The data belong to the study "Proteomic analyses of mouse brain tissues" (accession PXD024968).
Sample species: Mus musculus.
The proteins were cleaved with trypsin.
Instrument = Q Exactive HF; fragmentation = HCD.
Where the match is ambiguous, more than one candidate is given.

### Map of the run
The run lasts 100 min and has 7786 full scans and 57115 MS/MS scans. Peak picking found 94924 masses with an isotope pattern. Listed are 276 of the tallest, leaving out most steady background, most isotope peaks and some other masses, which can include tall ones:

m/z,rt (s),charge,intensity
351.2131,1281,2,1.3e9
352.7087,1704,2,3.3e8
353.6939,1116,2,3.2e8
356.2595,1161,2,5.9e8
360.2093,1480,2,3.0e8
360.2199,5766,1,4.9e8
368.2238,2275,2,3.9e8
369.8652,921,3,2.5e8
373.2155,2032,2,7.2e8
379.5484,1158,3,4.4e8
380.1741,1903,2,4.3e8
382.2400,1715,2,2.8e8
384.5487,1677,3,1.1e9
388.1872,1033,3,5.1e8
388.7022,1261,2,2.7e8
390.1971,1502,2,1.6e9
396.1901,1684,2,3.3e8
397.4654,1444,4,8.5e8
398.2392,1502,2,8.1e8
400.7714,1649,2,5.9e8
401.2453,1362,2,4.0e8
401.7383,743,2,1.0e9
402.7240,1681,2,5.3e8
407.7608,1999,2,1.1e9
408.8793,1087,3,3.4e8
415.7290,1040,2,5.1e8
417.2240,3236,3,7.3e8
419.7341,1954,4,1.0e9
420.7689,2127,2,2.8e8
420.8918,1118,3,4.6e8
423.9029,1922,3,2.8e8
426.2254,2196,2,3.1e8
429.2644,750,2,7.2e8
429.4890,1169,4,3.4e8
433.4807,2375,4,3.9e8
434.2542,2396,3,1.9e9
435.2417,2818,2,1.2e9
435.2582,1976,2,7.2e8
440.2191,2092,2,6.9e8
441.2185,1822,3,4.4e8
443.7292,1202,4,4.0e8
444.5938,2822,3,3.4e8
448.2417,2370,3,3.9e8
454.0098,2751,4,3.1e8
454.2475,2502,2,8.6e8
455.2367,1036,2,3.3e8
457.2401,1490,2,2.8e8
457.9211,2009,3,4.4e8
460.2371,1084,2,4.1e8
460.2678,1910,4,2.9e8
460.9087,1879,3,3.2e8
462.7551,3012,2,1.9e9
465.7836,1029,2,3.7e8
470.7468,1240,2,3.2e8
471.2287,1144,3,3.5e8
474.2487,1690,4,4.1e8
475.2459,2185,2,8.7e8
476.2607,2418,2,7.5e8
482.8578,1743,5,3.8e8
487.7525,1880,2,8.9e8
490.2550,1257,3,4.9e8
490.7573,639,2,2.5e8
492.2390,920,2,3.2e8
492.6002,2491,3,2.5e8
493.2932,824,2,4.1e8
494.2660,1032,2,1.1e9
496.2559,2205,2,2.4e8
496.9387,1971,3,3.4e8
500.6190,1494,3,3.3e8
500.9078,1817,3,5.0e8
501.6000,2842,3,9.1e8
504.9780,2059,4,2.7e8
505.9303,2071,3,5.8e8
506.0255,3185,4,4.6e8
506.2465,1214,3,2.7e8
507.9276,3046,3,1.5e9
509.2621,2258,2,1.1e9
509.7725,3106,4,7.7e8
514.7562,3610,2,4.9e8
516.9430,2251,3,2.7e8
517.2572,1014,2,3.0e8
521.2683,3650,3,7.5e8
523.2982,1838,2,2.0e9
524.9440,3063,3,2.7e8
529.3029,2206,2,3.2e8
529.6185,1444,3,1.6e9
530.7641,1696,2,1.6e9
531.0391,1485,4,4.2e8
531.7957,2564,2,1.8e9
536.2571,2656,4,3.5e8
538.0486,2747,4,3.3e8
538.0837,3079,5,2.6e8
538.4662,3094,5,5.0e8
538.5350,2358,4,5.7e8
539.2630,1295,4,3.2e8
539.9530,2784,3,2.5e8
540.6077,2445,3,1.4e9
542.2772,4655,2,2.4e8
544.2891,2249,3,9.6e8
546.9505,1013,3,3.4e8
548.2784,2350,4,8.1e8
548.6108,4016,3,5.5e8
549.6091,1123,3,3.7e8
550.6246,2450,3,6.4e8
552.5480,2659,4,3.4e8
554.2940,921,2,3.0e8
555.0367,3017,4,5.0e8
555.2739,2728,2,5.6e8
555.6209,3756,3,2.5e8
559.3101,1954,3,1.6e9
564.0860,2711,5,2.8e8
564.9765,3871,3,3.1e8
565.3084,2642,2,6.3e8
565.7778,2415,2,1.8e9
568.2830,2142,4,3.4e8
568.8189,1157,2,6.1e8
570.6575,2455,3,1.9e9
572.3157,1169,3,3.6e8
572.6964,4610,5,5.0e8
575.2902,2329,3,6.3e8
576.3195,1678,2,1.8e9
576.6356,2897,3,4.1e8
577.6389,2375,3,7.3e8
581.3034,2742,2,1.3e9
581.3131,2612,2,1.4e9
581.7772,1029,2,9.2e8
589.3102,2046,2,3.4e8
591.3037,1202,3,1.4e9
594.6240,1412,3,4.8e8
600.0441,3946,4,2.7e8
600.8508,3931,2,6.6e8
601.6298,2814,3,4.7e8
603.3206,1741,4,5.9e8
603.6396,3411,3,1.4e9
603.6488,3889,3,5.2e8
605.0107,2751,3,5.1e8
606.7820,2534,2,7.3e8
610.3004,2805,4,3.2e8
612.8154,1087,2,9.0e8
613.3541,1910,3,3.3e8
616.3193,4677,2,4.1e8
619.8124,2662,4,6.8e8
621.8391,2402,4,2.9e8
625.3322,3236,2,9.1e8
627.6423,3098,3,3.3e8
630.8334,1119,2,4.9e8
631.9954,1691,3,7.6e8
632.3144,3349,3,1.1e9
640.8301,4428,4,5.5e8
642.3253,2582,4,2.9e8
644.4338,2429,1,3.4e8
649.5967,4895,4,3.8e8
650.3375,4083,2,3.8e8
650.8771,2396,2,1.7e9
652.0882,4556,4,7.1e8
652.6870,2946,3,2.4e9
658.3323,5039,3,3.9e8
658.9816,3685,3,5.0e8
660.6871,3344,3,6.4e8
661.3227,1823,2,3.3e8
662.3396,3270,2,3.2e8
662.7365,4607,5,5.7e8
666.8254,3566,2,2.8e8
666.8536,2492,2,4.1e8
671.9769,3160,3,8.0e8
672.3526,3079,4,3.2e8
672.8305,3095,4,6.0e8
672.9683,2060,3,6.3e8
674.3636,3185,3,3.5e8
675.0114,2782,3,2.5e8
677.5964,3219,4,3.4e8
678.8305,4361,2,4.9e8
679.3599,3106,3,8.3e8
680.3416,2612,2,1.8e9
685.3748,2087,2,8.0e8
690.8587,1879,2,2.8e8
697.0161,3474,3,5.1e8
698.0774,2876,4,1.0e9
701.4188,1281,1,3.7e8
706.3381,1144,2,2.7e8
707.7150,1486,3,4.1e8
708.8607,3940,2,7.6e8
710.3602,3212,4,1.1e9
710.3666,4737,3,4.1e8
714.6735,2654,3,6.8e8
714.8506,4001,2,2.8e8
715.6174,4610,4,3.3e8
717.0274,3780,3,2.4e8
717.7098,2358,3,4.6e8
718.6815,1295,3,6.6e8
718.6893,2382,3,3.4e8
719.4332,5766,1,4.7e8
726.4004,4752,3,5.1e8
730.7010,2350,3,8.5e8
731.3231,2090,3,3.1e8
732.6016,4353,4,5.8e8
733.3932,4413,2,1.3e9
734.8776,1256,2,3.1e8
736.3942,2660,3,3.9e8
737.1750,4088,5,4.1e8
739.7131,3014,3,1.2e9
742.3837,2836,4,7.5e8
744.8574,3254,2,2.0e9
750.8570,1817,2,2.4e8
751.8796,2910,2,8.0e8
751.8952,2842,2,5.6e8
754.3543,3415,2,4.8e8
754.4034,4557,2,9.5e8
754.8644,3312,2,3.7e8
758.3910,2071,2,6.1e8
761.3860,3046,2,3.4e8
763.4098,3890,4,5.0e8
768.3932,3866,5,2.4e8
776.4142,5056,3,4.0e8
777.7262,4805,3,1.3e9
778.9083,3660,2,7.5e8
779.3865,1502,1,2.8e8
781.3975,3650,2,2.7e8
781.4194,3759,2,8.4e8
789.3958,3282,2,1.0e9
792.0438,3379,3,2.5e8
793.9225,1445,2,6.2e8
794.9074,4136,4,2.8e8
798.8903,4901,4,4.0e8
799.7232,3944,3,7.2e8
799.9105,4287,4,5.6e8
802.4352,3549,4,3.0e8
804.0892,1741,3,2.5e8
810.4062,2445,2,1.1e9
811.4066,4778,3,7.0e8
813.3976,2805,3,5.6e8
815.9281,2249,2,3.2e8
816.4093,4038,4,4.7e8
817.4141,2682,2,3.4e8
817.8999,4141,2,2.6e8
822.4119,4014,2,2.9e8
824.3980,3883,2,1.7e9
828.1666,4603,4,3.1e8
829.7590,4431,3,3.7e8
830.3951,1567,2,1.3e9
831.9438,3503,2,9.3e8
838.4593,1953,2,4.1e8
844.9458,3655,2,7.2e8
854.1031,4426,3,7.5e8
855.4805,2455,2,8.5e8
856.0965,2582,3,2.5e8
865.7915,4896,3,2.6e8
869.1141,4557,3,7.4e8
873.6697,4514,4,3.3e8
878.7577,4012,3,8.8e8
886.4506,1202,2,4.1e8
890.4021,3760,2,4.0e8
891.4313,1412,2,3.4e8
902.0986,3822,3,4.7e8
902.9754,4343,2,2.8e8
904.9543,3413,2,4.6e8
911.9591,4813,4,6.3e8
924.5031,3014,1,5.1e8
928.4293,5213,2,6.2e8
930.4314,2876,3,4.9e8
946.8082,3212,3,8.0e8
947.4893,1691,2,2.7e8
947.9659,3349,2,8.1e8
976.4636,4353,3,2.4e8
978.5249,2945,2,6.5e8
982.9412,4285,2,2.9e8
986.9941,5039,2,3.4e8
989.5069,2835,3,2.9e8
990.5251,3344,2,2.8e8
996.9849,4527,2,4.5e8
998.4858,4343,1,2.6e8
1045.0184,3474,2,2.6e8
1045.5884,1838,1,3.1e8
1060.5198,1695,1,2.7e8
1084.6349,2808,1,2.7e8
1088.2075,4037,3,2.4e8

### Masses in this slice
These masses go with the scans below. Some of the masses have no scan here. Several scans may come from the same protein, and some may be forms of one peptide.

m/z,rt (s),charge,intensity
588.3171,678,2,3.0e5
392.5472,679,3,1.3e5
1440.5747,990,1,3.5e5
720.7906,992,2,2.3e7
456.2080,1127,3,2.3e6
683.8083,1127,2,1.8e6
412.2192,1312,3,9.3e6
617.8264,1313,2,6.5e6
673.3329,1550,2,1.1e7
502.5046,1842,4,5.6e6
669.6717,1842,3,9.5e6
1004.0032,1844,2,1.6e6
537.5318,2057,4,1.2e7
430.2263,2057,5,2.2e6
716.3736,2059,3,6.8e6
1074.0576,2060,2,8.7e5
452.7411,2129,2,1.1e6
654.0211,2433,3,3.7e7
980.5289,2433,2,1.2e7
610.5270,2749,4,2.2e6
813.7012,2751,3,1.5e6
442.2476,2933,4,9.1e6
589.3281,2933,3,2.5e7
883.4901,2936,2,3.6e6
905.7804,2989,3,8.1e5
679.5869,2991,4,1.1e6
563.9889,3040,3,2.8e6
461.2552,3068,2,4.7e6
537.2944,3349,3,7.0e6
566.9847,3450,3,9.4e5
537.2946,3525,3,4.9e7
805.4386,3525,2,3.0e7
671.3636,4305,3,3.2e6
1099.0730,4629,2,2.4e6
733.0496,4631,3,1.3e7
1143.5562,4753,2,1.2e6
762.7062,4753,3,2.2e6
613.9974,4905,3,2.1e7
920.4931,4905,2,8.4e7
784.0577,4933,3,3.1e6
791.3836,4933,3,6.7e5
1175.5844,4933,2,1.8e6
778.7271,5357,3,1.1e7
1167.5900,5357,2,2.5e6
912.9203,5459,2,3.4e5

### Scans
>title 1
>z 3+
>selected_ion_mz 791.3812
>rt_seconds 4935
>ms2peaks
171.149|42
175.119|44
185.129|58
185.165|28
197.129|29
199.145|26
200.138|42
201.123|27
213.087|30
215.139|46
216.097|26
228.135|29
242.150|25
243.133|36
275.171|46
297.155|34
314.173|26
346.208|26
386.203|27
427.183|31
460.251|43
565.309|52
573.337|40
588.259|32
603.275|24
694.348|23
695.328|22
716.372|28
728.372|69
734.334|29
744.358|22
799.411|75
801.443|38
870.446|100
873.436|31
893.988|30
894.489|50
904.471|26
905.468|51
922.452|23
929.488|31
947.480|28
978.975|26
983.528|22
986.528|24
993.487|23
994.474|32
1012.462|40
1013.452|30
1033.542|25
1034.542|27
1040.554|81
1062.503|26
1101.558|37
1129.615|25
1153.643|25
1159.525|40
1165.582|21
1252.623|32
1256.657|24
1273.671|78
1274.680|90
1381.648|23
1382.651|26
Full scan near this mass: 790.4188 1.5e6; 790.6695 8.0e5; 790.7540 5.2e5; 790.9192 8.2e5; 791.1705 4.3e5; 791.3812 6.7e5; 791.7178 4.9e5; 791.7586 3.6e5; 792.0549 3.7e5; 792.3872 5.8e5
Top candidate: LAAC[Carbamidomethyl]FLDSM[Oxidation]ATLGLAAYGYGIR plus a sodium ion in place of a proton (+21.982 Da), site not determined
Confidence: uncertain, 40%
From: Glycogen phosphorylase, muscle form (Pygm, Q9WUB3) (or a close relative), if the peptide is right
Assigned peaks: y1 (175.119) | y5 (565.309) | y6 (728.372) | y7 (799.411) | y8 (870.446) | y9 (983.528) | y10 (1040.554) | y11 (1153.643) | y18(2+) (978.975) | b2 (185.129) | GLA internal (242.150)

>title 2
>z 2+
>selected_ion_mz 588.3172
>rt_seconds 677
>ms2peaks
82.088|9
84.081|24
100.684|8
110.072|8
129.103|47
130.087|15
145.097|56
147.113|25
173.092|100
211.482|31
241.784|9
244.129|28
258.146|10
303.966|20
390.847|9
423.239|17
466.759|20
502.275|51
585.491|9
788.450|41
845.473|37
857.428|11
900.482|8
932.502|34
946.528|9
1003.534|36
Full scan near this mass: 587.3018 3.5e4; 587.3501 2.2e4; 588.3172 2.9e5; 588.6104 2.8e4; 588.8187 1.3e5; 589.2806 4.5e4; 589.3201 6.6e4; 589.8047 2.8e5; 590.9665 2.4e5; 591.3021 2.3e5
Top candidate: TAASGPSSKLEK
Confidence: secure, 99%
From: Striated muscle-specific serine/threonine-protein kinase (Speg, Q62407)
Assigned peaks: y1 (147.113) | y7 (788.450) | y8 (845.473) | y8(2+) (423.239) | y9 (932.502) | y9(2+) (466.759) | y10 (1003.534) | y10(2+) (502.275) | b2 (173.092) | b3 (244.129) | b10 (900.482) | y1-H2O (129.103) | y1-NH3 (130.087) | y2-H2O (258.146) | a2 (145.097) | imm. K-NH3 (84.081)

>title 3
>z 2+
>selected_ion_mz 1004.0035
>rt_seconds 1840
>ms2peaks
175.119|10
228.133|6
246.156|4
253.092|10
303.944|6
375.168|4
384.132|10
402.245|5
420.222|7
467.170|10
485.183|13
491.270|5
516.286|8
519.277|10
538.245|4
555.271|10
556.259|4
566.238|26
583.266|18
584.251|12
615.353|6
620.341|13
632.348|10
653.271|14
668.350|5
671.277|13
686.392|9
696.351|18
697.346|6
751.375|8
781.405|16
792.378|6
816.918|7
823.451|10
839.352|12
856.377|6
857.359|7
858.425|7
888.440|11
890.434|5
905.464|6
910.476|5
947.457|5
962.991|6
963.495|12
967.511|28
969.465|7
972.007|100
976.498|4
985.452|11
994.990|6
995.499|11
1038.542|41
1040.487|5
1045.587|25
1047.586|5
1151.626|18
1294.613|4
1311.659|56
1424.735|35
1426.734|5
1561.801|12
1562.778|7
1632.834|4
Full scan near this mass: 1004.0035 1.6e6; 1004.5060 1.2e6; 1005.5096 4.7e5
Top candidate: INM[Oxidation]AHLC[Carbamidomethyl]IAGSHAVNGVAR
Confidence: secure, 99%
From: Glycogen phosphorylase, muscle form (Pygm, Q9WUB3)
Assigned peaks: y1 (175.119) | y2 (246.156) | y4 (402.245) | y5 (516.286) | y6 (615.353) | y7 (686.392) | y8 (823.451) | y9 (910.476) | y10 (967.511) | y11 (1038.542) | y12 (1151.626) | y13 (1311.659) | y14 (1424.735) | y15 (1561.801) | y15(2+) (781.405) | y16 (1632.834) | y16(2+) (816.918) | y17(2+) (890.434) | y18(2+) (947.457) | b2 (228.133) | b3 (375.168) | b5 (583.266) | b6 (696.351) | b7 (856.377) | b8 (969.465) | b9 (1040.487) | y13-NH3 (1294.613) | b5-NH3 (566.238) | b6-CH4SO (632.348) | b7-CH4SO (792.378) | b7-NH3 (839.352) | b8-CH4SO (905.464) | b9-CH4SO (976.498) | a5 (555.271) | a6 (668.350) | p-CH4SO(2+) (972.007) | p-H2O(2+) (994.990) | p-NH3(2+) (995.499)

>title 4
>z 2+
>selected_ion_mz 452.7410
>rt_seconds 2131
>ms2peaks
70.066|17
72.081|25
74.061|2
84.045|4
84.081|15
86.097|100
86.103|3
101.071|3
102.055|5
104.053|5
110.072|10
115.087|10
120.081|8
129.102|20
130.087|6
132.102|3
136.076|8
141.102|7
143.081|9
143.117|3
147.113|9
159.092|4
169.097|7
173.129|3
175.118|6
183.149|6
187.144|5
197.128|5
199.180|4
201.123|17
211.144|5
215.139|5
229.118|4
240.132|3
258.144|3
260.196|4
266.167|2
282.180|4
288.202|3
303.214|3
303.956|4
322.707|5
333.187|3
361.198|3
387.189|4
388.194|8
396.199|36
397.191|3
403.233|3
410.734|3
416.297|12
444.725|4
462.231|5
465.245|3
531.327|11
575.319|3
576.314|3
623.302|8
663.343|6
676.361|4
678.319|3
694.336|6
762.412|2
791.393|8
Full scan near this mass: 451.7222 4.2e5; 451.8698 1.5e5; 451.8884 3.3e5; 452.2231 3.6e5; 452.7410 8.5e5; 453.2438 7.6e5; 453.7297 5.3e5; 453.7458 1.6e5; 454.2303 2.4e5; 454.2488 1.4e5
Top candidate: LPAPDEKI plus a sodium ion in place of a proton (+21.982 Da), site not determined
Confidence: probable, 90%
From: Glycogen phosphorylase, muscle form (Pygm, Q9WUB3)
Assigned peaks: y1 (132.102) | y2 (260.196) | y5 (623.302) | y6 (694.336) | y7 (791.393) | y7(2+) (396.199) | b2 (211.144) | b3 (282.180) | b7(2+) (387.189) | a2 (183.149) | imm. P (70.066) | imm. K-NH3 (84.081) | imm. L/I (86.097)

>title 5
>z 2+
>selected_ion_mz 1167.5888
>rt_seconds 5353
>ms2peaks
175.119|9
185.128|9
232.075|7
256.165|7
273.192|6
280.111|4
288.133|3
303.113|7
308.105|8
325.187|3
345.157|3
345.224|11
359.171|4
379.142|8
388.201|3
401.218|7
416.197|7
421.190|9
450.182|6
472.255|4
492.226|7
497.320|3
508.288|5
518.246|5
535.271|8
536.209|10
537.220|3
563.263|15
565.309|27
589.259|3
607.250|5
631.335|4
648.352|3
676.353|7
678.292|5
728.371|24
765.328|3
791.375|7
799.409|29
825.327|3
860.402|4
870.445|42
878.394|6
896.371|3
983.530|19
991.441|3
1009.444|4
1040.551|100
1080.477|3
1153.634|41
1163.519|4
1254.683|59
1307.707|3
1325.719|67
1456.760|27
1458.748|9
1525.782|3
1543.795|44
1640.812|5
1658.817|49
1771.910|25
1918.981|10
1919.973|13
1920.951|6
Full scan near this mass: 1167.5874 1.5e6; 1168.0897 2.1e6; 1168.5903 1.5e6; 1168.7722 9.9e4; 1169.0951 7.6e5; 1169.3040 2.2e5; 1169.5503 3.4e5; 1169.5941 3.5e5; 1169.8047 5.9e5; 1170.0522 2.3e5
Top candidate: LAAC[Carbamidomethyl]FLDSMATLGLAAYGYGIR
Confidence: secure, 99%
From: Glycogen phosphorylase, muscle form (Pygm, Q9WUB3) (or a close relative)
Assigned peaks: y1 (175.119) | y3 (345.224) | y4 (508.288) | y5 (565.309) | y6 (728.371) | y7 (799.409) | y8 (870.445) | y9 (983.530) | y10 (1040.551) | y11 (1153.634) | y12 (1254.683) | y13 (1325.719) | y14 (1456.760) | y15 (1543.795) | y16 (1658.817) | y17 (1771.910) | y18 (1918.981) | b2 (185.128) | b3 (256.165) | b4 (416.197) | b5 (563.263) | b6 (676.353) | b7 (791.375) | b9 (1009.444) | b10 (1080.477) | y13-H2O (1307.707) | y15-H2O (1525.782) | y16-H2O (1640.812) | b8-H2O (860.402) | b9-H2O (991.441) | b11-H2O (1163.519) | a4 (388.201) | a5 (535.271) | a6 (648.352) | AC[Carbamidomethyl] internal (232.075) | C[Carbamidomethyl]F-CO internal (280.111) | AAC[Carbamidomethyl] internal (303.113) | C[Carbamidomethyl]F internal (308.105) | AC[Carbamidomethyl]F internal (379.142) | C[Carbamidomethyl]FL internal (421.190) | AAC[Carbamidomethyl]F internal (450.182) | AC[Carbamidomethyl]FL internal (492.226) | y18+i (1919.973)

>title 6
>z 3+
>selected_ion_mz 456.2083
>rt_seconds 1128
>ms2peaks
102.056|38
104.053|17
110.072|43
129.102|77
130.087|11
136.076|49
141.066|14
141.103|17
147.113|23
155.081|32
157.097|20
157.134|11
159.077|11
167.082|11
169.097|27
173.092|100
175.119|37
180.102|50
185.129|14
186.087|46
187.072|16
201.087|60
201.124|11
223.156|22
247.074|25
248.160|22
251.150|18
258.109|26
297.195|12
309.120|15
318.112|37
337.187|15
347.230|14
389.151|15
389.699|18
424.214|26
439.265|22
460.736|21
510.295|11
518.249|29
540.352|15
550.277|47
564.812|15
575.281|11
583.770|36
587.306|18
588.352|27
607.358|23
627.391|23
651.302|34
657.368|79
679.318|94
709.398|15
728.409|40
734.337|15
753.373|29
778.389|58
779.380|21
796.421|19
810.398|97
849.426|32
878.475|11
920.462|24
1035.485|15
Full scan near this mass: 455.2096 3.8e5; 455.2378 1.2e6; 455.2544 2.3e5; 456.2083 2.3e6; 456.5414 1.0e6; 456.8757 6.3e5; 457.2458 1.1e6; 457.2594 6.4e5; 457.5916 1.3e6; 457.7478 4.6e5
Top candidate: AEMDAAVESC[Carbamidomethyl]KR
Confidence: secure, 99%
From: Methylmalonate-semialdehyde/malonate-semialdehyde dehydrogenase [acylating], mitochondrial (Aldh6a1, Q9EQ20)
Assigned peaks: y1 (175.119) | y4 (550.277) | y5 (679.318) | y6 (778.389) | y6(2+) (389.699) | y7 (849.426) | y8 (920.462) | y8(2+) (460.736) | y9 (1035.485) | y9(2+) (518.249) | y10(2+) (583.770) | b2 (201.087) | a2 (173.092) | DAA internal (258.109) | MDA internal (318.112) | MDAA internal (389.151) | imm. E (102.056) | imm. M (104.053)

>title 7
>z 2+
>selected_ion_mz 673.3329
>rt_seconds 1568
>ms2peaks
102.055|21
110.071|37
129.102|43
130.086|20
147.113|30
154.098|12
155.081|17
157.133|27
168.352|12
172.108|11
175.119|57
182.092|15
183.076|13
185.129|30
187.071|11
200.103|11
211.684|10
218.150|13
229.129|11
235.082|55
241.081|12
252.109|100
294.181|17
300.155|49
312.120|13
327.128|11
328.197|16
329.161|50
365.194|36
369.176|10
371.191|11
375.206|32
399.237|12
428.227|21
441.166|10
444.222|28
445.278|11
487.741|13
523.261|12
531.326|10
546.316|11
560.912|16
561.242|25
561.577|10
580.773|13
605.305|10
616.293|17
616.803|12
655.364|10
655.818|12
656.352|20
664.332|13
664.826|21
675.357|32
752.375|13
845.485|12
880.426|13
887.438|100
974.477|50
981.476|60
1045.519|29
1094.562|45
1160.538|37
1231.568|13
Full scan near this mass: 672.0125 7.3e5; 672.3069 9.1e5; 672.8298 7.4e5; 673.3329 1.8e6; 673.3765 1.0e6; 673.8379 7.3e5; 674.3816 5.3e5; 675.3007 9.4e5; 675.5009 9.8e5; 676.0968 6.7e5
Top candidate: NHLTQFSSHFK
Confidence: secure, 98%
From: Glycogen debranching enzyme (Agl, F8VPN4)
Assigned peaks: y1 (147.113) | y2 (294.181) | y5 (605.305) | y6 (752.375) | y7 (880.426) | y8 (981.476) | y9 (1094.562) | b2 (252.109) | b3 (365.194) | b6(2+) (371.191) | y1-H2O (129.102) | y1-NH3 (130.086) | b2-NH3 (235.082) | p-H2O(2+) (664.332) | p-NH3(2+) (664.826) | imm. H (110.071)
Probably mixed in: IADASPDEGWKR [z=2] - y1 (175.119) | b2 (185.129) | b3 (300.155) | y4 (546.316) | y5 (675.357) | y7 (887.438) | y10 (1160.538) | y11 (1231.568)

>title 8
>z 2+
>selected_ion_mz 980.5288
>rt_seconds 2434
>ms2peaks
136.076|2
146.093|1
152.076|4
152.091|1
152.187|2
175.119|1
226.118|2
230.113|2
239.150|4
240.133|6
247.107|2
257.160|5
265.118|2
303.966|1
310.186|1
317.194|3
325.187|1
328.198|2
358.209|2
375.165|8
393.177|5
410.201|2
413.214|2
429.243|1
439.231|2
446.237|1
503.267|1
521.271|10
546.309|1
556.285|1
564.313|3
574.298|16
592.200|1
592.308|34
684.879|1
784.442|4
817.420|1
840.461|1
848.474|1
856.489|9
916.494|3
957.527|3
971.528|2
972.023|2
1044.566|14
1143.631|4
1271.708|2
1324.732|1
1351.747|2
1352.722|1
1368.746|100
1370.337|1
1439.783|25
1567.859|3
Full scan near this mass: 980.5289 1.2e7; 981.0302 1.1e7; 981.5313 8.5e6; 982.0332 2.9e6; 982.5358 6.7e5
Top candidate: YTQKAPQVSTPTLVEAAR
Confidence: secure, 99%
From: Albumin (Alb, P07724)
Assigned peaks: y1 (175.119) | y3 (317.194) | y4 (446.237) | y8 (856.489) | y9 (957.527) | y10 (1044.566) | y11 (1143.631) | y13 (1368.746) | y13(2+) (684.879) | y14 (1439.783) | y15(2+) (784.442) | y16(2+) (848.474) | b2 (265.118) | b3 (393.177) | b4 (521.271) | b5 (592.308) | b7 (817.420) | b8 (916.494) | b2-H2O (247.107) | b3-H2O (375.165) | b4-H2O (503.267) | b5-H2O (574.298) | a5 (564.313) | p-H2O(2+) (971.528) | p-NH3(2+) (972.023) | PQ internal (226.118) | TQ internal (230.113) | QK internal (257.160) | PQV internal (325.187) | QKA internal (328.198) | TQK internal (358.209) | TQKA internal (429.243) | imm. Y (136.076)

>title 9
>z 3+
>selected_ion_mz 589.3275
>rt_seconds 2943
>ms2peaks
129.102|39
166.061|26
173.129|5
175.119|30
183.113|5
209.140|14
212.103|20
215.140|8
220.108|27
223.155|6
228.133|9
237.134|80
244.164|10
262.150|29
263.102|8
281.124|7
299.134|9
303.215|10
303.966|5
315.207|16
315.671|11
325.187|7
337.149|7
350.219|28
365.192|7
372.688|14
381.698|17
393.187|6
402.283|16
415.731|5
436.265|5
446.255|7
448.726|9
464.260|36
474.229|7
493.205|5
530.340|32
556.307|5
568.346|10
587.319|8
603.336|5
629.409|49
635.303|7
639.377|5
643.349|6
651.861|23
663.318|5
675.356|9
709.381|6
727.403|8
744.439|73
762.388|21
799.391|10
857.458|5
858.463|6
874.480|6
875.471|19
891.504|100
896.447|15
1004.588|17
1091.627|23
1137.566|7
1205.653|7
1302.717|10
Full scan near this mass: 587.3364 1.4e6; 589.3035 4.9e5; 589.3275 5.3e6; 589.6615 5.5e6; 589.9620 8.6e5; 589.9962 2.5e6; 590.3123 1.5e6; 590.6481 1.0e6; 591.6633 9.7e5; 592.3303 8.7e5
Top candidate: VHINPNSLFDVQVKR
Confidence: secure, 99%
From: Glycogen phosphorylase, muscle form (Pygm, Q9WUB3)
Assigned peaks: y1 (175.119) | y2 (303.215) | y3 (402.283) | y4 (530.340) | y5 (629.409) | y5(2+) (315.207) | y6 (744.439) | y7 (891.504) | y7(2+) (446.255) | y8 (1004.588) | y9 (1091.627) | y10 (1205.653) | y10(2+) (603.336) | y11 (1302.717) | y11(2+) (651.861) | y14(3+) (556.307) | b2 (237.134) | b3 (350.219) | b4 (464.260) | b6 (675.356) | b7 (762.388) | b7(2+) (381.698) | b8 (875.471) | b10 (1137.566) | y6-NH3 (727.403) | y7-NH3 (874.480) | y11-NH3(2+) (643.349) | b7-H2O(2+) (372.688) | b8-H2O (857.458) | a2 (209.140) | a4 (436.265) | NP internal (212.103) | IN internal (228.133) | FD internal (263.102) | PNS-H2O internal (281.124) | PNS internal (299.134) | INP internal (325.187) | HIN internal (365.192)

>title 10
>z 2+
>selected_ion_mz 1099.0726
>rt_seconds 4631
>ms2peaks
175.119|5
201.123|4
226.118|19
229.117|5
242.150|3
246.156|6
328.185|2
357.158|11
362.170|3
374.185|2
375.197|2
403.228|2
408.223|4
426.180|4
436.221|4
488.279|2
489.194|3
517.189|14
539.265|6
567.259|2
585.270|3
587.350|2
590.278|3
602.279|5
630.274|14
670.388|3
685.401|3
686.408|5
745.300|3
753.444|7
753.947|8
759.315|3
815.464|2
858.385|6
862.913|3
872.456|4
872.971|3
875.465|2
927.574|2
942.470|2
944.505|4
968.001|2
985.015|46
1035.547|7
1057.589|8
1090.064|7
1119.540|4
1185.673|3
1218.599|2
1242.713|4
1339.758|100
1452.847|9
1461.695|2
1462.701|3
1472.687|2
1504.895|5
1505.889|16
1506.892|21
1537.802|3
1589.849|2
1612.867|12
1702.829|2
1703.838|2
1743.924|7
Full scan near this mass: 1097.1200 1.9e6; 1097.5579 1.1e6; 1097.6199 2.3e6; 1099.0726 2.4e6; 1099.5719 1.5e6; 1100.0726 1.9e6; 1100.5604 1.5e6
Top candidate: EVPQMC[Carbamidomethyl]IPGKIEEVVLEAR
Confidence: secure, 99%
From: Glycogen debranching enzyme (Agl, F8VPN4)
Assigned peaks: y1 (175.119) | y2 (246.156) | y3 (375.197) | y4 (488.279) | y5 (587.350) | y6 (686.408) | y7 (815.464) | y8 (944.505) | y9 (1057.589) | y10 (1185.673) | y11 (1242.713) | y12 (1339.758) | y12(2+) (670.388) | y13 (1452.847) | y14 (1612.867) | y15 (1743.924) | y15(2+) (872.456) | y17(2+) (985.015) | b2 (229.117) | b5 (585.270) | b6 (745.300) | b7 (858.385) | b4-H2O (436.221) | b5-H2O (567.259) | b17-NH3(2+) (968.001) | a2 (201.123) | p-H2O(2+) (1090.064) | PQ internal (226.118) | EVV internal (328.185) | PQM internal (357.158) | PQMC[Carbamidomethyl] internal (517.189) | PQMC[Carbamidomethyl]I internal (630.274)

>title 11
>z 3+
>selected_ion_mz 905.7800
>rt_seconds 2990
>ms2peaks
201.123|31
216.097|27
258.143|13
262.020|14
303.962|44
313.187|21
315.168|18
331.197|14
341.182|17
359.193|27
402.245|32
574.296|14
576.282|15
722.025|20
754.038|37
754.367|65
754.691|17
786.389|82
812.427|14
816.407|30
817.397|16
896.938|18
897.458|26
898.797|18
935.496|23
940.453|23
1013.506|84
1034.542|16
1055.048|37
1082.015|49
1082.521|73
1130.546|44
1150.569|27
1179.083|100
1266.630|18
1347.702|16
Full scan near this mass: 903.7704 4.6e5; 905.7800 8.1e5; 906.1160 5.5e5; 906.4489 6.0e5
Top candidate: ISGTPPPSVTWTHFGHPVNEGDNLR
Confidence: probable, 90%
From: Striated muscle-specific serine/threonine-protein kinase (Speg, Q62407)
Assigned peaks: y3 (402.245) | y5 (574.296) | y9 (1013.506) | y10 (1150.569) | y16(2+) (940.453) | y19(2+) (1082.015) | y20(2+) (1130.546) | y21(2+) (1179.083) | b2 (201.123) | b3 (258.143) | b4 (359.193) | b4-H2O (341.182) | a4 (331.197) | y19(2+)+i (1082.521)

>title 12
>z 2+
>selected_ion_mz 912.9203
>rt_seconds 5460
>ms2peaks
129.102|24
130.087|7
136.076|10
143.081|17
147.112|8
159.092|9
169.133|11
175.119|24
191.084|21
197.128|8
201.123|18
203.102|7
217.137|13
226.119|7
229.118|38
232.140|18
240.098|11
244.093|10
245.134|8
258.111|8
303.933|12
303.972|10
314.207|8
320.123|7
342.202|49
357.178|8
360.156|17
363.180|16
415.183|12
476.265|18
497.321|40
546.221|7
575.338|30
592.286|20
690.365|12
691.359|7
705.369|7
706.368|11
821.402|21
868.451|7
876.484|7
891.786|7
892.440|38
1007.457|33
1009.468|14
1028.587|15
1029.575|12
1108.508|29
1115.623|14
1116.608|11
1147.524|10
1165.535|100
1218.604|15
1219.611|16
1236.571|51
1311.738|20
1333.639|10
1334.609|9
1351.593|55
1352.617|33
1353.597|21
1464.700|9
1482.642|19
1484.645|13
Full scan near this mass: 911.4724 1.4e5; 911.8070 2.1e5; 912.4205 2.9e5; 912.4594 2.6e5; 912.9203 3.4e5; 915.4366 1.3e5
Top candidate: unidentified

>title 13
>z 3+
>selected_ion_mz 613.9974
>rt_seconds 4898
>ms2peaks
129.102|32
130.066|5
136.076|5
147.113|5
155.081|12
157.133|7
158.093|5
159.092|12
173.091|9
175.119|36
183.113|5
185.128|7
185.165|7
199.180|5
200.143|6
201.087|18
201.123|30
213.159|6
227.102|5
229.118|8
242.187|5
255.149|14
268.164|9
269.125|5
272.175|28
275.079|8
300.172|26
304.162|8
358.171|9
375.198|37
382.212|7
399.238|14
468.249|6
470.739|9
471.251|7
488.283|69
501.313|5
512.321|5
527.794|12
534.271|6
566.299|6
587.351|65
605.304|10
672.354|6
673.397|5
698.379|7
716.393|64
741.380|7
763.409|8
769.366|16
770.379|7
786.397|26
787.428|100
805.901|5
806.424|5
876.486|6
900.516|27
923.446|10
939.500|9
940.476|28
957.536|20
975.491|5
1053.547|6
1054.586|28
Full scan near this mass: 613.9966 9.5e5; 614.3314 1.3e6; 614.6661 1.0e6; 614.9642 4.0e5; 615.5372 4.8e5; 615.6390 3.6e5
Top candidate: WLVLC[Carbamidomethyl]NPGLAEVIAER
Confidence: secure, 99%
From: Glycogen phosphorylase, muscle form (Pygm, Q9WUB3)
Assigned peaks: y1 (175.119) | y2 (304.162) | y3 (375.198) | y4 (488.283) | y5 (587.351) | y6 (716.393) | y7 (787.428) | y8 (900.516) | y9 (957.536) | y10 (1054.586) | y10(2+) (527.794) | b2 (300.172) | b3 (399.238) | b4 (512.321) | b5 (672.354) | b6 (786.397) | b8 (940.476) | b9 (1053.547) | y1-NH3 (158.093) | y3-NH3 (358.171) | y4-NH3 (471.251) | y6-H2O (698.379) | b6-NH3 (769.366) | b8-NH3 (923.446) | a2 (272.175) | PG internal (155.081) | LA-CO internal (157.133) | AE-CO internal (173.091) | LA internal (185.128) | LV-CO internal (185.165) | AE internal (201.087) | EV-CO internal (201.123) | LV internal (213.159) | EV internal (229.118) | PGL internal (268.164) | NPG internal (269.125) | C[Carbamidomethyl]N internal (275.079) | imm. W (159.092)

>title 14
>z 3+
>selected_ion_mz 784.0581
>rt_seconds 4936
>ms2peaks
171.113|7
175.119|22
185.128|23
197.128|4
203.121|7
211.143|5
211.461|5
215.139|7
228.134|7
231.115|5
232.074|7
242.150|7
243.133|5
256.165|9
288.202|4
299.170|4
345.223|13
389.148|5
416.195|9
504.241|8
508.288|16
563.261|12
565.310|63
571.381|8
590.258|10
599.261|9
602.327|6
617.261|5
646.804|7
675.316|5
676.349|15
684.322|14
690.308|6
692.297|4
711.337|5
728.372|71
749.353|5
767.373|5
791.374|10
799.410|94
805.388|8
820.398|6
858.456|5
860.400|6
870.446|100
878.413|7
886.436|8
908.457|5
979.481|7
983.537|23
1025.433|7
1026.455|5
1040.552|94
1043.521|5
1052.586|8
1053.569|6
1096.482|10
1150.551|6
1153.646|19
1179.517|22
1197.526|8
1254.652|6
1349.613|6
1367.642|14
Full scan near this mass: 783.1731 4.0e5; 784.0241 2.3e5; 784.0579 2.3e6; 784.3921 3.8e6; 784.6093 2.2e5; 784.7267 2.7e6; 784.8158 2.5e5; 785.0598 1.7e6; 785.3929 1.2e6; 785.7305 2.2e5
Against scan 5, this peptide measures about 15.99 Da heavier. The peaks in common include that scan's y4, y5, y6, y7, y8, y9, y10 and y11. Shifted by that mass: scan 5's b9 to 1025.433, b10 to 1096.482.
Top candidate: LAAC[Carbamidomethyl]FLDSM[Oxidation]ATLGLAAYGYGIR
Confidence: secure, 99%
From: Glycogen phosphorylase, muscle form (Pygm, Q9WUB3) (or a close relative)
Assigned peaks: y1 (175.119) | y2 (288.202) | y3 (345.223) | y4 (508.288) | y5 (565.310) | y6 (728.372) | y7 (799.410) | y8 (870.446) | y9 (983.537) | y10 (1040.552) | y11 (1153.646) | b2 (185.128) | b3 (256.165) | b4 (416.195) | b5 (563.261) | b6 (676.349) | b7 (791.374) | b8 (878.413) | b9 (1025.433) | b10 (1096.482) | b11 (1197.526) | b13 (1367.642) | y6-NH3 (711.337) | b8-H2O (860.400) | b11-H2O (1179.517) | b13-H2O (1349.613) | LG internal (171.113) | TL-H2O internal (197.128) | TL internal (215.139) | AC[Carbamidomethyl] internal (232.074) | GLA internal (242.150)

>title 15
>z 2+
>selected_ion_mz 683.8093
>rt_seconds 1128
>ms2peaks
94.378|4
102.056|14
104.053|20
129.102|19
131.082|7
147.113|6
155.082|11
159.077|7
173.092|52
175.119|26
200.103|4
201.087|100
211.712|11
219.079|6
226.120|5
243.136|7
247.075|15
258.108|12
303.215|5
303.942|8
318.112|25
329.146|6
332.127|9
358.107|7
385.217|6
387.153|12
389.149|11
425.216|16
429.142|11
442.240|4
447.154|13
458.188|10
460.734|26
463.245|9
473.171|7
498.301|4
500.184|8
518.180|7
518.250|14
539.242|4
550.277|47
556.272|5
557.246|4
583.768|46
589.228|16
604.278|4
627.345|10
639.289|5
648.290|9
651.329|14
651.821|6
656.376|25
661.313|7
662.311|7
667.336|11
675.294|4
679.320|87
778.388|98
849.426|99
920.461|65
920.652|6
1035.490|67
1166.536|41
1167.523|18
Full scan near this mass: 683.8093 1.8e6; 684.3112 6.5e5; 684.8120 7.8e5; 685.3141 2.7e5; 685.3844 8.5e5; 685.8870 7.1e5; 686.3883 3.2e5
The same neutral mass as scan 6, in a different charge state and at about the same time. The peaks in common include scan 6's y5, y6, y7, y8, y8(2+), y9, y9(2+) and y10(2+).
Top candidate: AEMDAAVESC[Carbamidomethyl]KR
Confidence: secure, 99%
From: Methylmalonate-semialdehyde/malonate-semialdehyde dehydrogenase [acylating], mitochondrial (Aldh6a1, Q9EQ20)
Assigned peaks: y1 (175.119) | y2 (303.215) | y3 (463.245) | y4 (550.277) | y5 (679.320) | y6 (778.388) | y7 (849.426) | y7(2+) (425.216) | y8 (920.461) | y8(2+) (460.734) | y9 (1035.490) | y9(2+) (518.250) | y10 (1166.536) | y10(2+) (583.768) | y11(2+) (648.290) | b2 (201.087) | b3 (332.127) | b4 (447.154) | b6 (589.228) | y5-H2O (661.313) | y11-H2O(2+) (639.289) | b4-H2O (429.142) | b5-H2O (500.184) | a2 (173.092) | p-NH3(2+) (675.294) | MD-CO internal (219.079) | MD internal (247.075) | DAA internal (258.108) | MDA internal (318.112) | MDAA internal (389.149) | imm. E (102.056) | imm. M (104.053)

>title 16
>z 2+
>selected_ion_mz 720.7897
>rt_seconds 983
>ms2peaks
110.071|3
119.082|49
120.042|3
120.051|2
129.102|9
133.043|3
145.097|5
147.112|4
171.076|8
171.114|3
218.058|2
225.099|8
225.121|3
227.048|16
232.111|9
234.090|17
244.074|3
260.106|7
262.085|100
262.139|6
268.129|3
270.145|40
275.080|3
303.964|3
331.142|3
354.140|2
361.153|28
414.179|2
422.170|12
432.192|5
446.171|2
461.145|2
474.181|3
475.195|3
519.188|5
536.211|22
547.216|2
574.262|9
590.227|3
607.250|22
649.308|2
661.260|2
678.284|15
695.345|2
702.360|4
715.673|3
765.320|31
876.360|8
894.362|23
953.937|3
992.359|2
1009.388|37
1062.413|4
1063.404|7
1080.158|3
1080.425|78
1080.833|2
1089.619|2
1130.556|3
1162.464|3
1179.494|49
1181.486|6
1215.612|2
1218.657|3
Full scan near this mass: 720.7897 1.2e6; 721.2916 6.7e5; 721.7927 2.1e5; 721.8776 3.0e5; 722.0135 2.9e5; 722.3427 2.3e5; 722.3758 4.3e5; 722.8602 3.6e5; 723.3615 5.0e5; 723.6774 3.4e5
Top candidate: TC[Carbamidomethyl]VADESAANC[Carbamidomethyl]DK
Confidence: secure, 99%
From: Albumin (Alb, P07724)
Assigned peaks: y1 (147.112) | y2 (262.139) | y3 (422.170) | y4 (536.211) | y5 (607.250) | y6 (678.284) | y7 (765.320) | y8 (894.362) | y9 (1009.388) | y10 (1080.425) | y11 (1179.494) | b2 (262.085) | b3 (361.153) | b4 (432.192) | b5 (547.216) | y1-H2O (129.102) | y4-NH3 (519.188) | y5-NH3 (590.227) | y6-NH3 (661.260) | y9-NH3 (992.359) | y10-H2O (1062.413) | y10-NH3 (1063.404) | y11-NH3 (1162.464) | b2-H2O (244.074) | b4-H2O (414.179) | a2 (234.090) | VA internal (171.114) | C[Carbamidomethyl]V-CO internal (232.111) | C[Carbamidomethyl]V internal (260.106) | NC[Carbamidomethyl] internal (275.080) | C[Carbamidomethyl]VA internal (331.142) | C[Carbamidomethyl]VAD internal (446.171) | ANC[Carbamidomethyl]D internal (461.145) | imm. C(cam) (133.043)

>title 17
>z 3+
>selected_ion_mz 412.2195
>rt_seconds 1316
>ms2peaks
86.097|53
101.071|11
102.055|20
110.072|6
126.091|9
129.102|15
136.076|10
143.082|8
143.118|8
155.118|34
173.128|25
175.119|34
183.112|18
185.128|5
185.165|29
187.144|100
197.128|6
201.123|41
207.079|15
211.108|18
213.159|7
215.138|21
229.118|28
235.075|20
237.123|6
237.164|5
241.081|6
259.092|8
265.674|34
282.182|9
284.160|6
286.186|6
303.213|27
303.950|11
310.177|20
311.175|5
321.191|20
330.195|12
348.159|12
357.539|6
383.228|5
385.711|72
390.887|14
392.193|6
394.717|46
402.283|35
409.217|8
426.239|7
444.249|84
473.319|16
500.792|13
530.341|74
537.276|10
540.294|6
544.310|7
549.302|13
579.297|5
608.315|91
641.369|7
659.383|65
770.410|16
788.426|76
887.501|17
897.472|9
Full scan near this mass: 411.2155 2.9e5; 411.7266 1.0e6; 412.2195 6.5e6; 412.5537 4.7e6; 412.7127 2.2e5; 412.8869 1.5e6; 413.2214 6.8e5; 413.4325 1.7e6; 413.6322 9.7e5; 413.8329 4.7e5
Top candidate: M[Oxidation]SLVEEGAVKR
Confidence: secure, 99%
From: Glycogen phosphorylase, muscle form (Pygm, Q9WUB3)
Assigned peaks: y1 (175.119) | y2 (303.213) | y3 (402.283) | y4 (473.319) | y4(2+) (237.164) | y5 (530.341) | y5(2+) (265.674) | y6 (659.383) | y6(2+) (330.195) | y7 (788.426) | y7(2+) (394.717) | y8 (887.501) | y8(2+) (444.249) | y9(2+) (500.792) | y10(2+) (544.310) | b2 (235.075) | b3 (348.159) | y2-NH3 (286.186) | y6-H2O (641.369) | y6-H2O(2+) (321.191) | y7-H2O (770.410) | y7-H2O(2+) (385.711) | b3-CH4SO (284.160) | b4-CH4SO (383.228) | a2 (207.079) | p-CH4SO(3+) (390.887) | SL-CO internal (173.128) | SL-H2O internal (183.112) | LV-CO internal (185.165) | SL internal (201.123) | VE-H2O internal (211.108) | LV internal (213.159) | VE internal (229.118) | EE-H2O internal (241.081) | EE internal (259.092) | imm. L/I (86.097) | imm. E (102.055)

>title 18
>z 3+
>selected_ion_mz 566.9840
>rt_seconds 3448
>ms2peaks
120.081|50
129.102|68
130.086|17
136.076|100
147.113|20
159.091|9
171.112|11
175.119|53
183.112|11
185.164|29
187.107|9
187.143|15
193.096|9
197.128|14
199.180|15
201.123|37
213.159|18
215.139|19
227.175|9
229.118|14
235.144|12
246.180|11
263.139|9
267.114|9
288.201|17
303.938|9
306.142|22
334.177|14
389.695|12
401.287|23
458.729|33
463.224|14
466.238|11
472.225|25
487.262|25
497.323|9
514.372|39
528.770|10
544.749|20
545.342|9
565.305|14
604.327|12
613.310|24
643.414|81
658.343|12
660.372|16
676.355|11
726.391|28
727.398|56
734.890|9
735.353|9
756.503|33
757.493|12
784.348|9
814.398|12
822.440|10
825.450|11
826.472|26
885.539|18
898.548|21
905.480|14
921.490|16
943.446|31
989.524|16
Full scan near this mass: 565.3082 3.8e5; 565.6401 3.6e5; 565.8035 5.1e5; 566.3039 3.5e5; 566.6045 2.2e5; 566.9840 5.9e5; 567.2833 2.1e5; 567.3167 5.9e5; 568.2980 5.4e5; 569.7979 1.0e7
Top candidate: SKRDPTEEIEILLR
Confidence: secure, 99%
From: Ribosomal protein S6 kinase alpha-3 (Rps6ka3, P18654)
Assigned peaks: y1 (175.119) | y2 (288.201) | y3 (401.287) | y4 (514.372) | y5 (643.414) | y6 (756.503) | y7 (885.539) | b4 (487.262) | b7 (814.398) | b8 (943.446) | b8(2+) (472.225) | b9(2+) (528.770) | b6-H2O(2+) (334.177) | b8-H2O(2+) (463.224)
Probably mixed in: AAYVLFYQR [z=2] - b3 (306.142) | y3 (466.238) | y4 (613.310) | y5 (726.391)

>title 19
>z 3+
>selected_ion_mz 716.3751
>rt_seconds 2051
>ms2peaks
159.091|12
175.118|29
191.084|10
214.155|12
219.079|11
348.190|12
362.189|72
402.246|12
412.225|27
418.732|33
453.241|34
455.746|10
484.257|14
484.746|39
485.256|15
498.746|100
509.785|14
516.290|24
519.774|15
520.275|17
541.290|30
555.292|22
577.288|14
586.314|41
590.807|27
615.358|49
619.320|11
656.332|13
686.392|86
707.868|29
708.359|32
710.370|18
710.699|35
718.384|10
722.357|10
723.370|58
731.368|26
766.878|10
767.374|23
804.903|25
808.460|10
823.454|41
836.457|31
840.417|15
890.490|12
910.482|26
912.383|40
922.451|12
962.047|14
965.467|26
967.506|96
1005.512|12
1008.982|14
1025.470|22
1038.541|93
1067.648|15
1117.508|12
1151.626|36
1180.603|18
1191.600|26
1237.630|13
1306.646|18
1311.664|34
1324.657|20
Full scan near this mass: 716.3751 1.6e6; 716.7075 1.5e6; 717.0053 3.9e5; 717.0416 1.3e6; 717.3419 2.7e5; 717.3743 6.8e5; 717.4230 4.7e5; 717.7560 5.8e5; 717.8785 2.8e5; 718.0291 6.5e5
Against scan 3, this peptide measures about 140.11 Da heavier. Recurring here: scan 3's y6, y7, y8, y9, y10, y11, y12 and y13. Shifted by that mass: scan 3's b5 to 723.370 (b6 here), b6 to 836.457 (b7 here), b9 to 1180.603 (b10 here).
Top candidate: RINMAHLC[Carbamidomethyl]IAGSHAVNGVAR
Confidence: secure, 99%
From: Glycogen phosphorylase, muscle form (Pygm, Q9WUB3)
Assigned peaks: y1 (175.118) | y4 (402.246) | y5 (516.290) | y6 (615.358) | y7 (686.392) | y8 (823.454) | y8(2+) (412.225) | y9 (910.482) | y9(2+) (455.746) | y10 (967.506) | y10(2+) (484.257) | y11 (1038.541) | y11(2+) (519.774) | y12 (1151.626) | y13 (1311.664) | y13(2+) (656.332) | b5 (586.314) | b6 (723.370) | b6(2+) (362.189) | b7 (836.457) | b7(2+) (418.732) | b8(2+) (498.746) | b9(2+) (555.292) | b10 (1180.603) | b10(2+) (590.807) | b11 (1237.630) | b11(2+) (619.320) | b12 (1324.657) | b13(2+) (731.368) | b14(2+) (766.878) | b12-H2O (1306.646) | b13-H2O(2+) (722.357) | a7 (808.460) | p-H2O(3+) (710.370) | p-NH3(3+) (710.699) | y11(2+)+i (520.275)

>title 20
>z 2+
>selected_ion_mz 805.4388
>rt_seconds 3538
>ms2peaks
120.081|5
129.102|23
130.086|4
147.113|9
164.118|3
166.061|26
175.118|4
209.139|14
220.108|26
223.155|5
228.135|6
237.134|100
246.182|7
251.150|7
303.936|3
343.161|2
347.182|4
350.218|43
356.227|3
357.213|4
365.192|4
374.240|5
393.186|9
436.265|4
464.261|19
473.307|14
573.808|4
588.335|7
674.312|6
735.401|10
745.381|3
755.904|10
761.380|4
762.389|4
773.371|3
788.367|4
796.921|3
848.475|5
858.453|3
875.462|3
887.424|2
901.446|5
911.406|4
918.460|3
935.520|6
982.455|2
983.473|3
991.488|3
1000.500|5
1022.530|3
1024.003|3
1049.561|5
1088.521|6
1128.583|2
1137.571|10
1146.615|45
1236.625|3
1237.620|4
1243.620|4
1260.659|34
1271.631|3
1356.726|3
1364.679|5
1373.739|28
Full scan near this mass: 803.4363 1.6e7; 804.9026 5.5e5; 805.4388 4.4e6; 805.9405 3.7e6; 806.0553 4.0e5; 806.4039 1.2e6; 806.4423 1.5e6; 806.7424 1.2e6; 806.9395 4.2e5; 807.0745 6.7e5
Relative to scan 9, this peptide measures about 156.10 Da lighter. Shared peaks include that scan's b2, b3, b4, b7, b8 and b10. Shifted by that mass: scan 9's y2 to 147.113 (y1 here), y3 to 246.182 (y2 here), y4 to 374.240 (y3 here), y5 to 473.307 (y4 here), y6 to 588.335 (y5 here).
Top candidate: VHINPNSLFDVQVK
Confidence: secure, 99%
From: Glycogen phosphorylase, muscle form (Pygm, Q9WUB3)
Assigned peaks: y1 (147.113) | y2 (246.182) | y3 (374.240) | y4 (473.307) | y5 (588.335) | y6 (735.401) | y8 (935.520) | y9 (1049.561) | y10 (1146.615) | y10(2+) (573.808) | y11 (1260.659) | y12 (1373.739) | y13(2+) (755.904) | b2 (237.134) | b3 (350.218) | b4 (464.261) | b7 (762.389) | b8 (875.462) | b9 (1022.530) | b10 (1137.571) | b11 (1236.625) | b12 (1364.679) | y1-H2O (129.102) | y1-NH3 (130.086) | y3-H2O (356.227) | y3-NH3 (357.213) | y11-NH3 (1243.620) | y12-NH3 (1356.726) | b8-NH3 (858.453) | a2 (209.139) | a4 (436.265) | p-NH3(2+) (796.921) | HI-CO internal (223.155) | IN internal (228.135) | HI internal (251.150) | DVQ internal (343.161) | HIN internal (365.192) | PNSLFD internal (674.312) | imm. F (120.081) | b11+i (1237.620)

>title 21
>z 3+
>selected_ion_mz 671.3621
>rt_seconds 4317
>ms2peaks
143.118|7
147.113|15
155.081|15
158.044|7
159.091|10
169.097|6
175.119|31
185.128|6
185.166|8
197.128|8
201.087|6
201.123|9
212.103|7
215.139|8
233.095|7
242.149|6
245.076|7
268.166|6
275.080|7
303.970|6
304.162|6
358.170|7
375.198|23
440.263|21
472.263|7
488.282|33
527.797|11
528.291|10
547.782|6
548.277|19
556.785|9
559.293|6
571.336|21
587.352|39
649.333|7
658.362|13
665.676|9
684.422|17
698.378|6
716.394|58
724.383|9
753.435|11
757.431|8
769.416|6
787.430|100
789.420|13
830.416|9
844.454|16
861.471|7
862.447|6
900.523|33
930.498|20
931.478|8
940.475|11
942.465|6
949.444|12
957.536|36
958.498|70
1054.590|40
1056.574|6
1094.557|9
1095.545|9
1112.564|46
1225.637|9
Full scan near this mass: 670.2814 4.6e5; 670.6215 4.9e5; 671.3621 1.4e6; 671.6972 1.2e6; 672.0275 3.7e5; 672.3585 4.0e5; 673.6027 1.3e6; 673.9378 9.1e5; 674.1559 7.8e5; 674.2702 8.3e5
Relative to scan 13, this peptide measures about 172.09 Da heavier. Shared peaks include that scan's y4, y5, y6, y7, y8, y9, y10 and y10(2+). Moved by the same mass: that scan's b2 to 472.263 (b3 here), b3 to 571.336 (b4 here), b4 to 684.422 (b5 here), b5 to 844.454 (b6 here), b6 to 958.498 (b7 here).
Top candidate: RW[Oxidation]LVLC[Carbamidomethyl]NPGLAEVIAER
Confidence: favoured, 70%
From: Glycogen phosphorylase, muscle form (Pygm, Q9WUB3), if the peptide is right
Assigned peaks: y1 (175.119) | y2 (304.162) | y3 (375.198) | y4 (488.282) | y5 (587.352) | y6 (716.394) | y7 (787.430) | y8 (900.523) | y9 (957.536) | y10 (1054.590) | y10(2+) (527.797) | b3 (472.263) | b4 (571.336) | b5 (684.422) | b6 (844.454) | b7 (958.498) | b9 (1112.564) | b9(2+) (556.785) | b10 (1225.637) | y3-NH3 (358.170) | y6-H2O (698.378) | y7-H2O (769.416) | b7-H2O (940.475) | b9-H2O (1094.557) | b9-NH3 (1095.545) | b9-H2O(2+) (547.782) | b9-NH3(2+) (548.277) | a7 (930.498) | PG internal (155.081) | LA internal (185.128) | AE internal (201.087) | NP internal (212.103) | GLA internal (242.149) | PGL internal (268.166) | C[Carbamidomethyl]N internal (275.080) | imm. W (159.091)

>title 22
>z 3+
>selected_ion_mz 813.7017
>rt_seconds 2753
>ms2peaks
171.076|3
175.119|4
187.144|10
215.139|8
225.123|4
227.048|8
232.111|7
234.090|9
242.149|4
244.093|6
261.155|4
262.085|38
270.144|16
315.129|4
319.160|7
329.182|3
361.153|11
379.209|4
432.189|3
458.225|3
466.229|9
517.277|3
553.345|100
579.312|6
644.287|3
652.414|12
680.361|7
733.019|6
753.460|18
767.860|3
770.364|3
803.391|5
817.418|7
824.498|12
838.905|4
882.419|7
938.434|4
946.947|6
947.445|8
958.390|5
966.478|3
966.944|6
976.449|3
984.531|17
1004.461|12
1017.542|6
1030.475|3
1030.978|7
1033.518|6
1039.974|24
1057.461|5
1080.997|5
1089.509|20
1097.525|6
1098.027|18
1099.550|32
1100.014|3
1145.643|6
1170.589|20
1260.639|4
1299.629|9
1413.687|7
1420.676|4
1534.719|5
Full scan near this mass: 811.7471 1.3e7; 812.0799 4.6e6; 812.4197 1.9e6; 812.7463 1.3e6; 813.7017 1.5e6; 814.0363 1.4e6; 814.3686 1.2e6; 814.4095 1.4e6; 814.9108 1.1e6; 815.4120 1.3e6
Relative to scan 16, the neutral mass is about 998.52 Da heavier. The peaks in common include scan 16's b2, b3 and b4. Moved by the same mass: that scan's y3 to 1420.676 (y12 here), y4 to 1534.719 (y13 here).
Top candidate: TC[Carbamidomethyl]VADESAANC[Carbamidomethyl]DKSLHTLFGDK
Confidence: secure, 99%
From: Albumin (Alb, P07724)
Assigned peaks: y3 (319.160) | y4 (466.229) | y5 (579.312) | y6 (680.361) | y7 (817.418) | y9 (1017.542) | y12 (1420.676) | y13 (1534.719) | y13(2+) (767.860) | y14(2+) (803.391) | y15(2+) (838.905) | y16(2+) (882.419) | y17(2+) (946.947) | y18(2+) (1004.461) | y19(2+) (1039.974) | y20(2+) (1089.509) | b2 (262.085) | b3 (361.153) | b4 (432.189) | y17-NH3(2+) (938.434) | y19-H2O(2+) (1030.978) | y20-NH3(2+) (1080.997) | a2 (234.090) | y17(2+)+i (947.445)
Probably mixed in: TLNEADC[Carbamidomethyl]ATVPPAIR [z=2] - y1 (175.119) | b2 (215.139) | b3 (329.182) | b4 (458.225) | y5 (553.345) | b6 (644.287) | y6 (652.414) | y7 (753.460) | y8 (824.498) | y9 (984.531) | y10 (1099.550) | y11 (1170.589) | y12 (1299.629)

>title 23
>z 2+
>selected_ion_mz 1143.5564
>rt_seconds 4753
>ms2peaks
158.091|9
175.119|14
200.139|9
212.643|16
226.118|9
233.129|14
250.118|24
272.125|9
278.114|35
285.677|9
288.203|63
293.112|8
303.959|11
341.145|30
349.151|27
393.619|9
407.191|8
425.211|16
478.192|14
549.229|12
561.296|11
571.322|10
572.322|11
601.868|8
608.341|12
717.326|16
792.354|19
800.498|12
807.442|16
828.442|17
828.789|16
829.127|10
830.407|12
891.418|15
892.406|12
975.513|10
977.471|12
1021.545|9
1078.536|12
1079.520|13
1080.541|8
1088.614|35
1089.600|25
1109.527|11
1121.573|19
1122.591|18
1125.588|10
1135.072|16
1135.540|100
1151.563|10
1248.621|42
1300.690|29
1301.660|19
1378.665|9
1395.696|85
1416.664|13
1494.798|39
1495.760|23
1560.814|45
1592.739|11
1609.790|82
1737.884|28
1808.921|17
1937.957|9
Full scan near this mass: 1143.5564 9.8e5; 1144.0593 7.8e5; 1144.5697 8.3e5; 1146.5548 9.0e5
Top candidate: NYAEAKDVFLGTFLYEYSR
Confidence: secure, 99%
From: Albumin (Alb, P07724)
Assigned peaks: y1 (175.119) | y3 (425.211) | y5 (717.326) | y6 (830.407) | y7 (977.471) | y9 (1135.540) | y10 (1248.621) | y11 (1395.696) | y13 (1609.790) | y14 (1737.884) | y15 (1808.921) | y16 (1937.957) | b2 (278.114) | b3 (349.151) | b4 (478.192) | b5 (549.229) | b7 (792.354) | b8 (891.418) | b10 (1151.563) | y1-NH3 (158.091) | y11-NH3 (1378.665) | y13-NH3 (1592.739) | a2 (250.118) | AK internal (200.139) | AEA internal (272.125) | YE internal (293.112)

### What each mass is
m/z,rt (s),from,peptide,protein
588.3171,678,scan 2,TAASGPSSKLEK,Speg
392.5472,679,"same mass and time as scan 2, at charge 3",TAASGPSSKLEK,Speg
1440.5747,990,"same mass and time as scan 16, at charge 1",TC[Carbamidomethyl]VADESAANC[Carbamidomethyl]DK,Alb
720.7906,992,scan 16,TC[Carbamidomethyl]VADESAANC[Carbamidomethyl]DK,Alb
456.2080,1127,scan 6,AEMDAAVESC[Carbamidomethyl]KR,Aldh6a1
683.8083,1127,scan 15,AEMDAAVESC[Carbamidomethyl]KR,Aldh6a1
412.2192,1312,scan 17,M[Oxidation]SLVEEGAVKR,Pygm
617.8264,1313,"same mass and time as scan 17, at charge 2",M[Oxidation]SLVEEGAVKR,Pygm
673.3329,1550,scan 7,NHLTQFSSHFK,Agl
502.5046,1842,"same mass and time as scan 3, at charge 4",INM[Oxidation]AHLC[Carbamidomethyl]IAGSHAVNGVAR,Pygm
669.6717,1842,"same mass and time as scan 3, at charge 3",INM[Oxidation]AHLC[Carbamidomethyl]IAGSHAVNGVAR,Pygm
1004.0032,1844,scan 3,INM[Oxidation]AHLC[Carbamidomethyl]IAGSHAVNGVAR,Pygm
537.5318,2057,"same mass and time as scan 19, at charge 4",RINMAHLC[Carbamidomethyl]IAGSHAVNGVAR,Pygm
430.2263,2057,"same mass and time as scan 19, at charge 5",RINMAHLC[Carbamidomethyl]IAGSHAVNGVAR,Pygm
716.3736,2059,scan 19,RINMAHLC[Carbamidomethyl]IAGSHAVNGVAR,Pygm
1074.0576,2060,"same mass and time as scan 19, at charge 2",RINMAHLC[Carbamidomethyl]IAGSHAVNGVAR,Pygm
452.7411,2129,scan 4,"LPAPDEKI and a sodium ion in place of a proton (+21.982 Da), position not fixed by the fragments",Pygm
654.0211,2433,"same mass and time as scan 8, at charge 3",YTQKAPQVSTPTLVEAAR,Alb
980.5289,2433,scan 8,YTQKAPQVSTPTLVEAAR,Alb
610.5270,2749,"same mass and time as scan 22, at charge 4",TC[Carbamidomethyl]VADESAANC[Carbamidomethyl]DKSLHTLFGDK,Alb
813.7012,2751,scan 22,TC[Carbamidomethyl]VADESAANC[Carbamidomethyl]DKSLHTLFGDK,Alb
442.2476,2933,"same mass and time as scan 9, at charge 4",VHINPNSLFDVQVKR,Pygm
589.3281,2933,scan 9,VHINPNSLFDVQVKR,Pygm
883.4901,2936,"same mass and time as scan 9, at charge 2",VHINPNSLFDVQVKR,Pygm
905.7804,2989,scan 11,ISGTPPPSVTWTHFGHPVNEGDNLR,Speg
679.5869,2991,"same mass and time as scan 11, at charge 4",ISGTPPPSVTWTHFGHPVNEGDNLR,Speg
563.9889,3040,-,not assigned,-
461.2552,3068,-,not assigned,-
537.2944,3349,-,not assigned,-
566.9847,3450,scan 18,SKRDPTEEIEILLR,Rps6ka3
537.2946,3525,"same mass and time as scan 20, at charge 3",VHINPNSLFDVQVK,Pygm
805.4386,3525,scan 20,VHINPNSLFDVQVK,Pygm
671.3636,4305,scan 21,RW[Oxidation]LVLC[Carbamidomethyl]NPGLAEVIAER (uncertain),"Pygm, if the peptide is right"
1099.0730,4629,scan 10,EVPQMC[Carbamidomethyl]IPGKIEEVVLEAR,Agl
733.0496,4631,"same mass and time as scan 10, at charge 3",EVPQMC[Carbamidomethyl]IPGKIEEVVLEAR,Agl
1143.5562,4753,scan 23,NYAEAKDVFLGTFLYEYSR,Alb
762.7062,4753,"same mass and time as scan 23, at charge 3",NYAEAKDVFLGTFLYEYSR,Alb
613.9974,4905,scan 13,WLVLC[Carbamidomethyl]NPGLAEVIAER,Pygm
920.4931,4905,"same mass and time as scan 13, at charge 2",WLVLC[Carbamidomethyl]NPGLAEVIAER,Pygm
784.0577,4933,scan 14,LAAC[Carbamidomethyl]FLDSM[Oxidation]ATLGLAAYGYGIR,Pygm (or a close relative)
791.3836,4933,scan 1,"LAAC[Carbamidomethyl]FLDSM[Oxidation]ATLGLAAYGYGIR plus a sodium ion in place of a proton (+21.982 Da), site not determined (only a guess)","Pygm (or a close relative), if the peptide is right"
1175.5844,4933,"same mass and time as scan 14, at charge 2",LAAC[Carbamidomethyl]FLDSM[Oxidation]ATLGLAAYGYGIR,Pygm (or a close relative)
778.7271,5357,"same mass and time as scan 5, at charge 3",LAAC[Carbamidomethyl]FLDSMATLGLAAYGYGIR,Pygm (or a close relative)
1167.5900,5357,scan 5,LAAC[Carbamidomethyl]FLDSMATLGLAAYGYGIR,Pygm (or a close relative)
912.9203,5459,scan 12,not assigned,-

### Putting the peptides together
- Scans 2 and 11: 2 peptides of Striated muscle-specific serine/threonine-protein kinase (Speg, Q62407). These scans cover residues 1092-1116 and 1163-1174 of its 3262 residues.
- Scans 3, 4, 5, 9, 13, 14, 17, 19 and 20: 8 peptides of Glycogen phosphorylase, muscle form (Pygm, Q9WUB3). These scans cover residues 140-161, 429-458, 492-507, 556-570 and 835-842 of its 842 residues. 1 of the peptides could also come from a close relative. Scans 1 and 21 may belong here too.
- Scans 7 and 10: 2 peptides of Glycogen debranching enzyme (Agl, F8VPN4). These scans cover residues 762-780 and 865-875 of its 1532 residues.
- Scans 8, 16, 22 and 23: 4 peptides of Albumin (Alb, P07724). These scans cover residues 76-97, 342-360 and 435-452 of its 608 residues.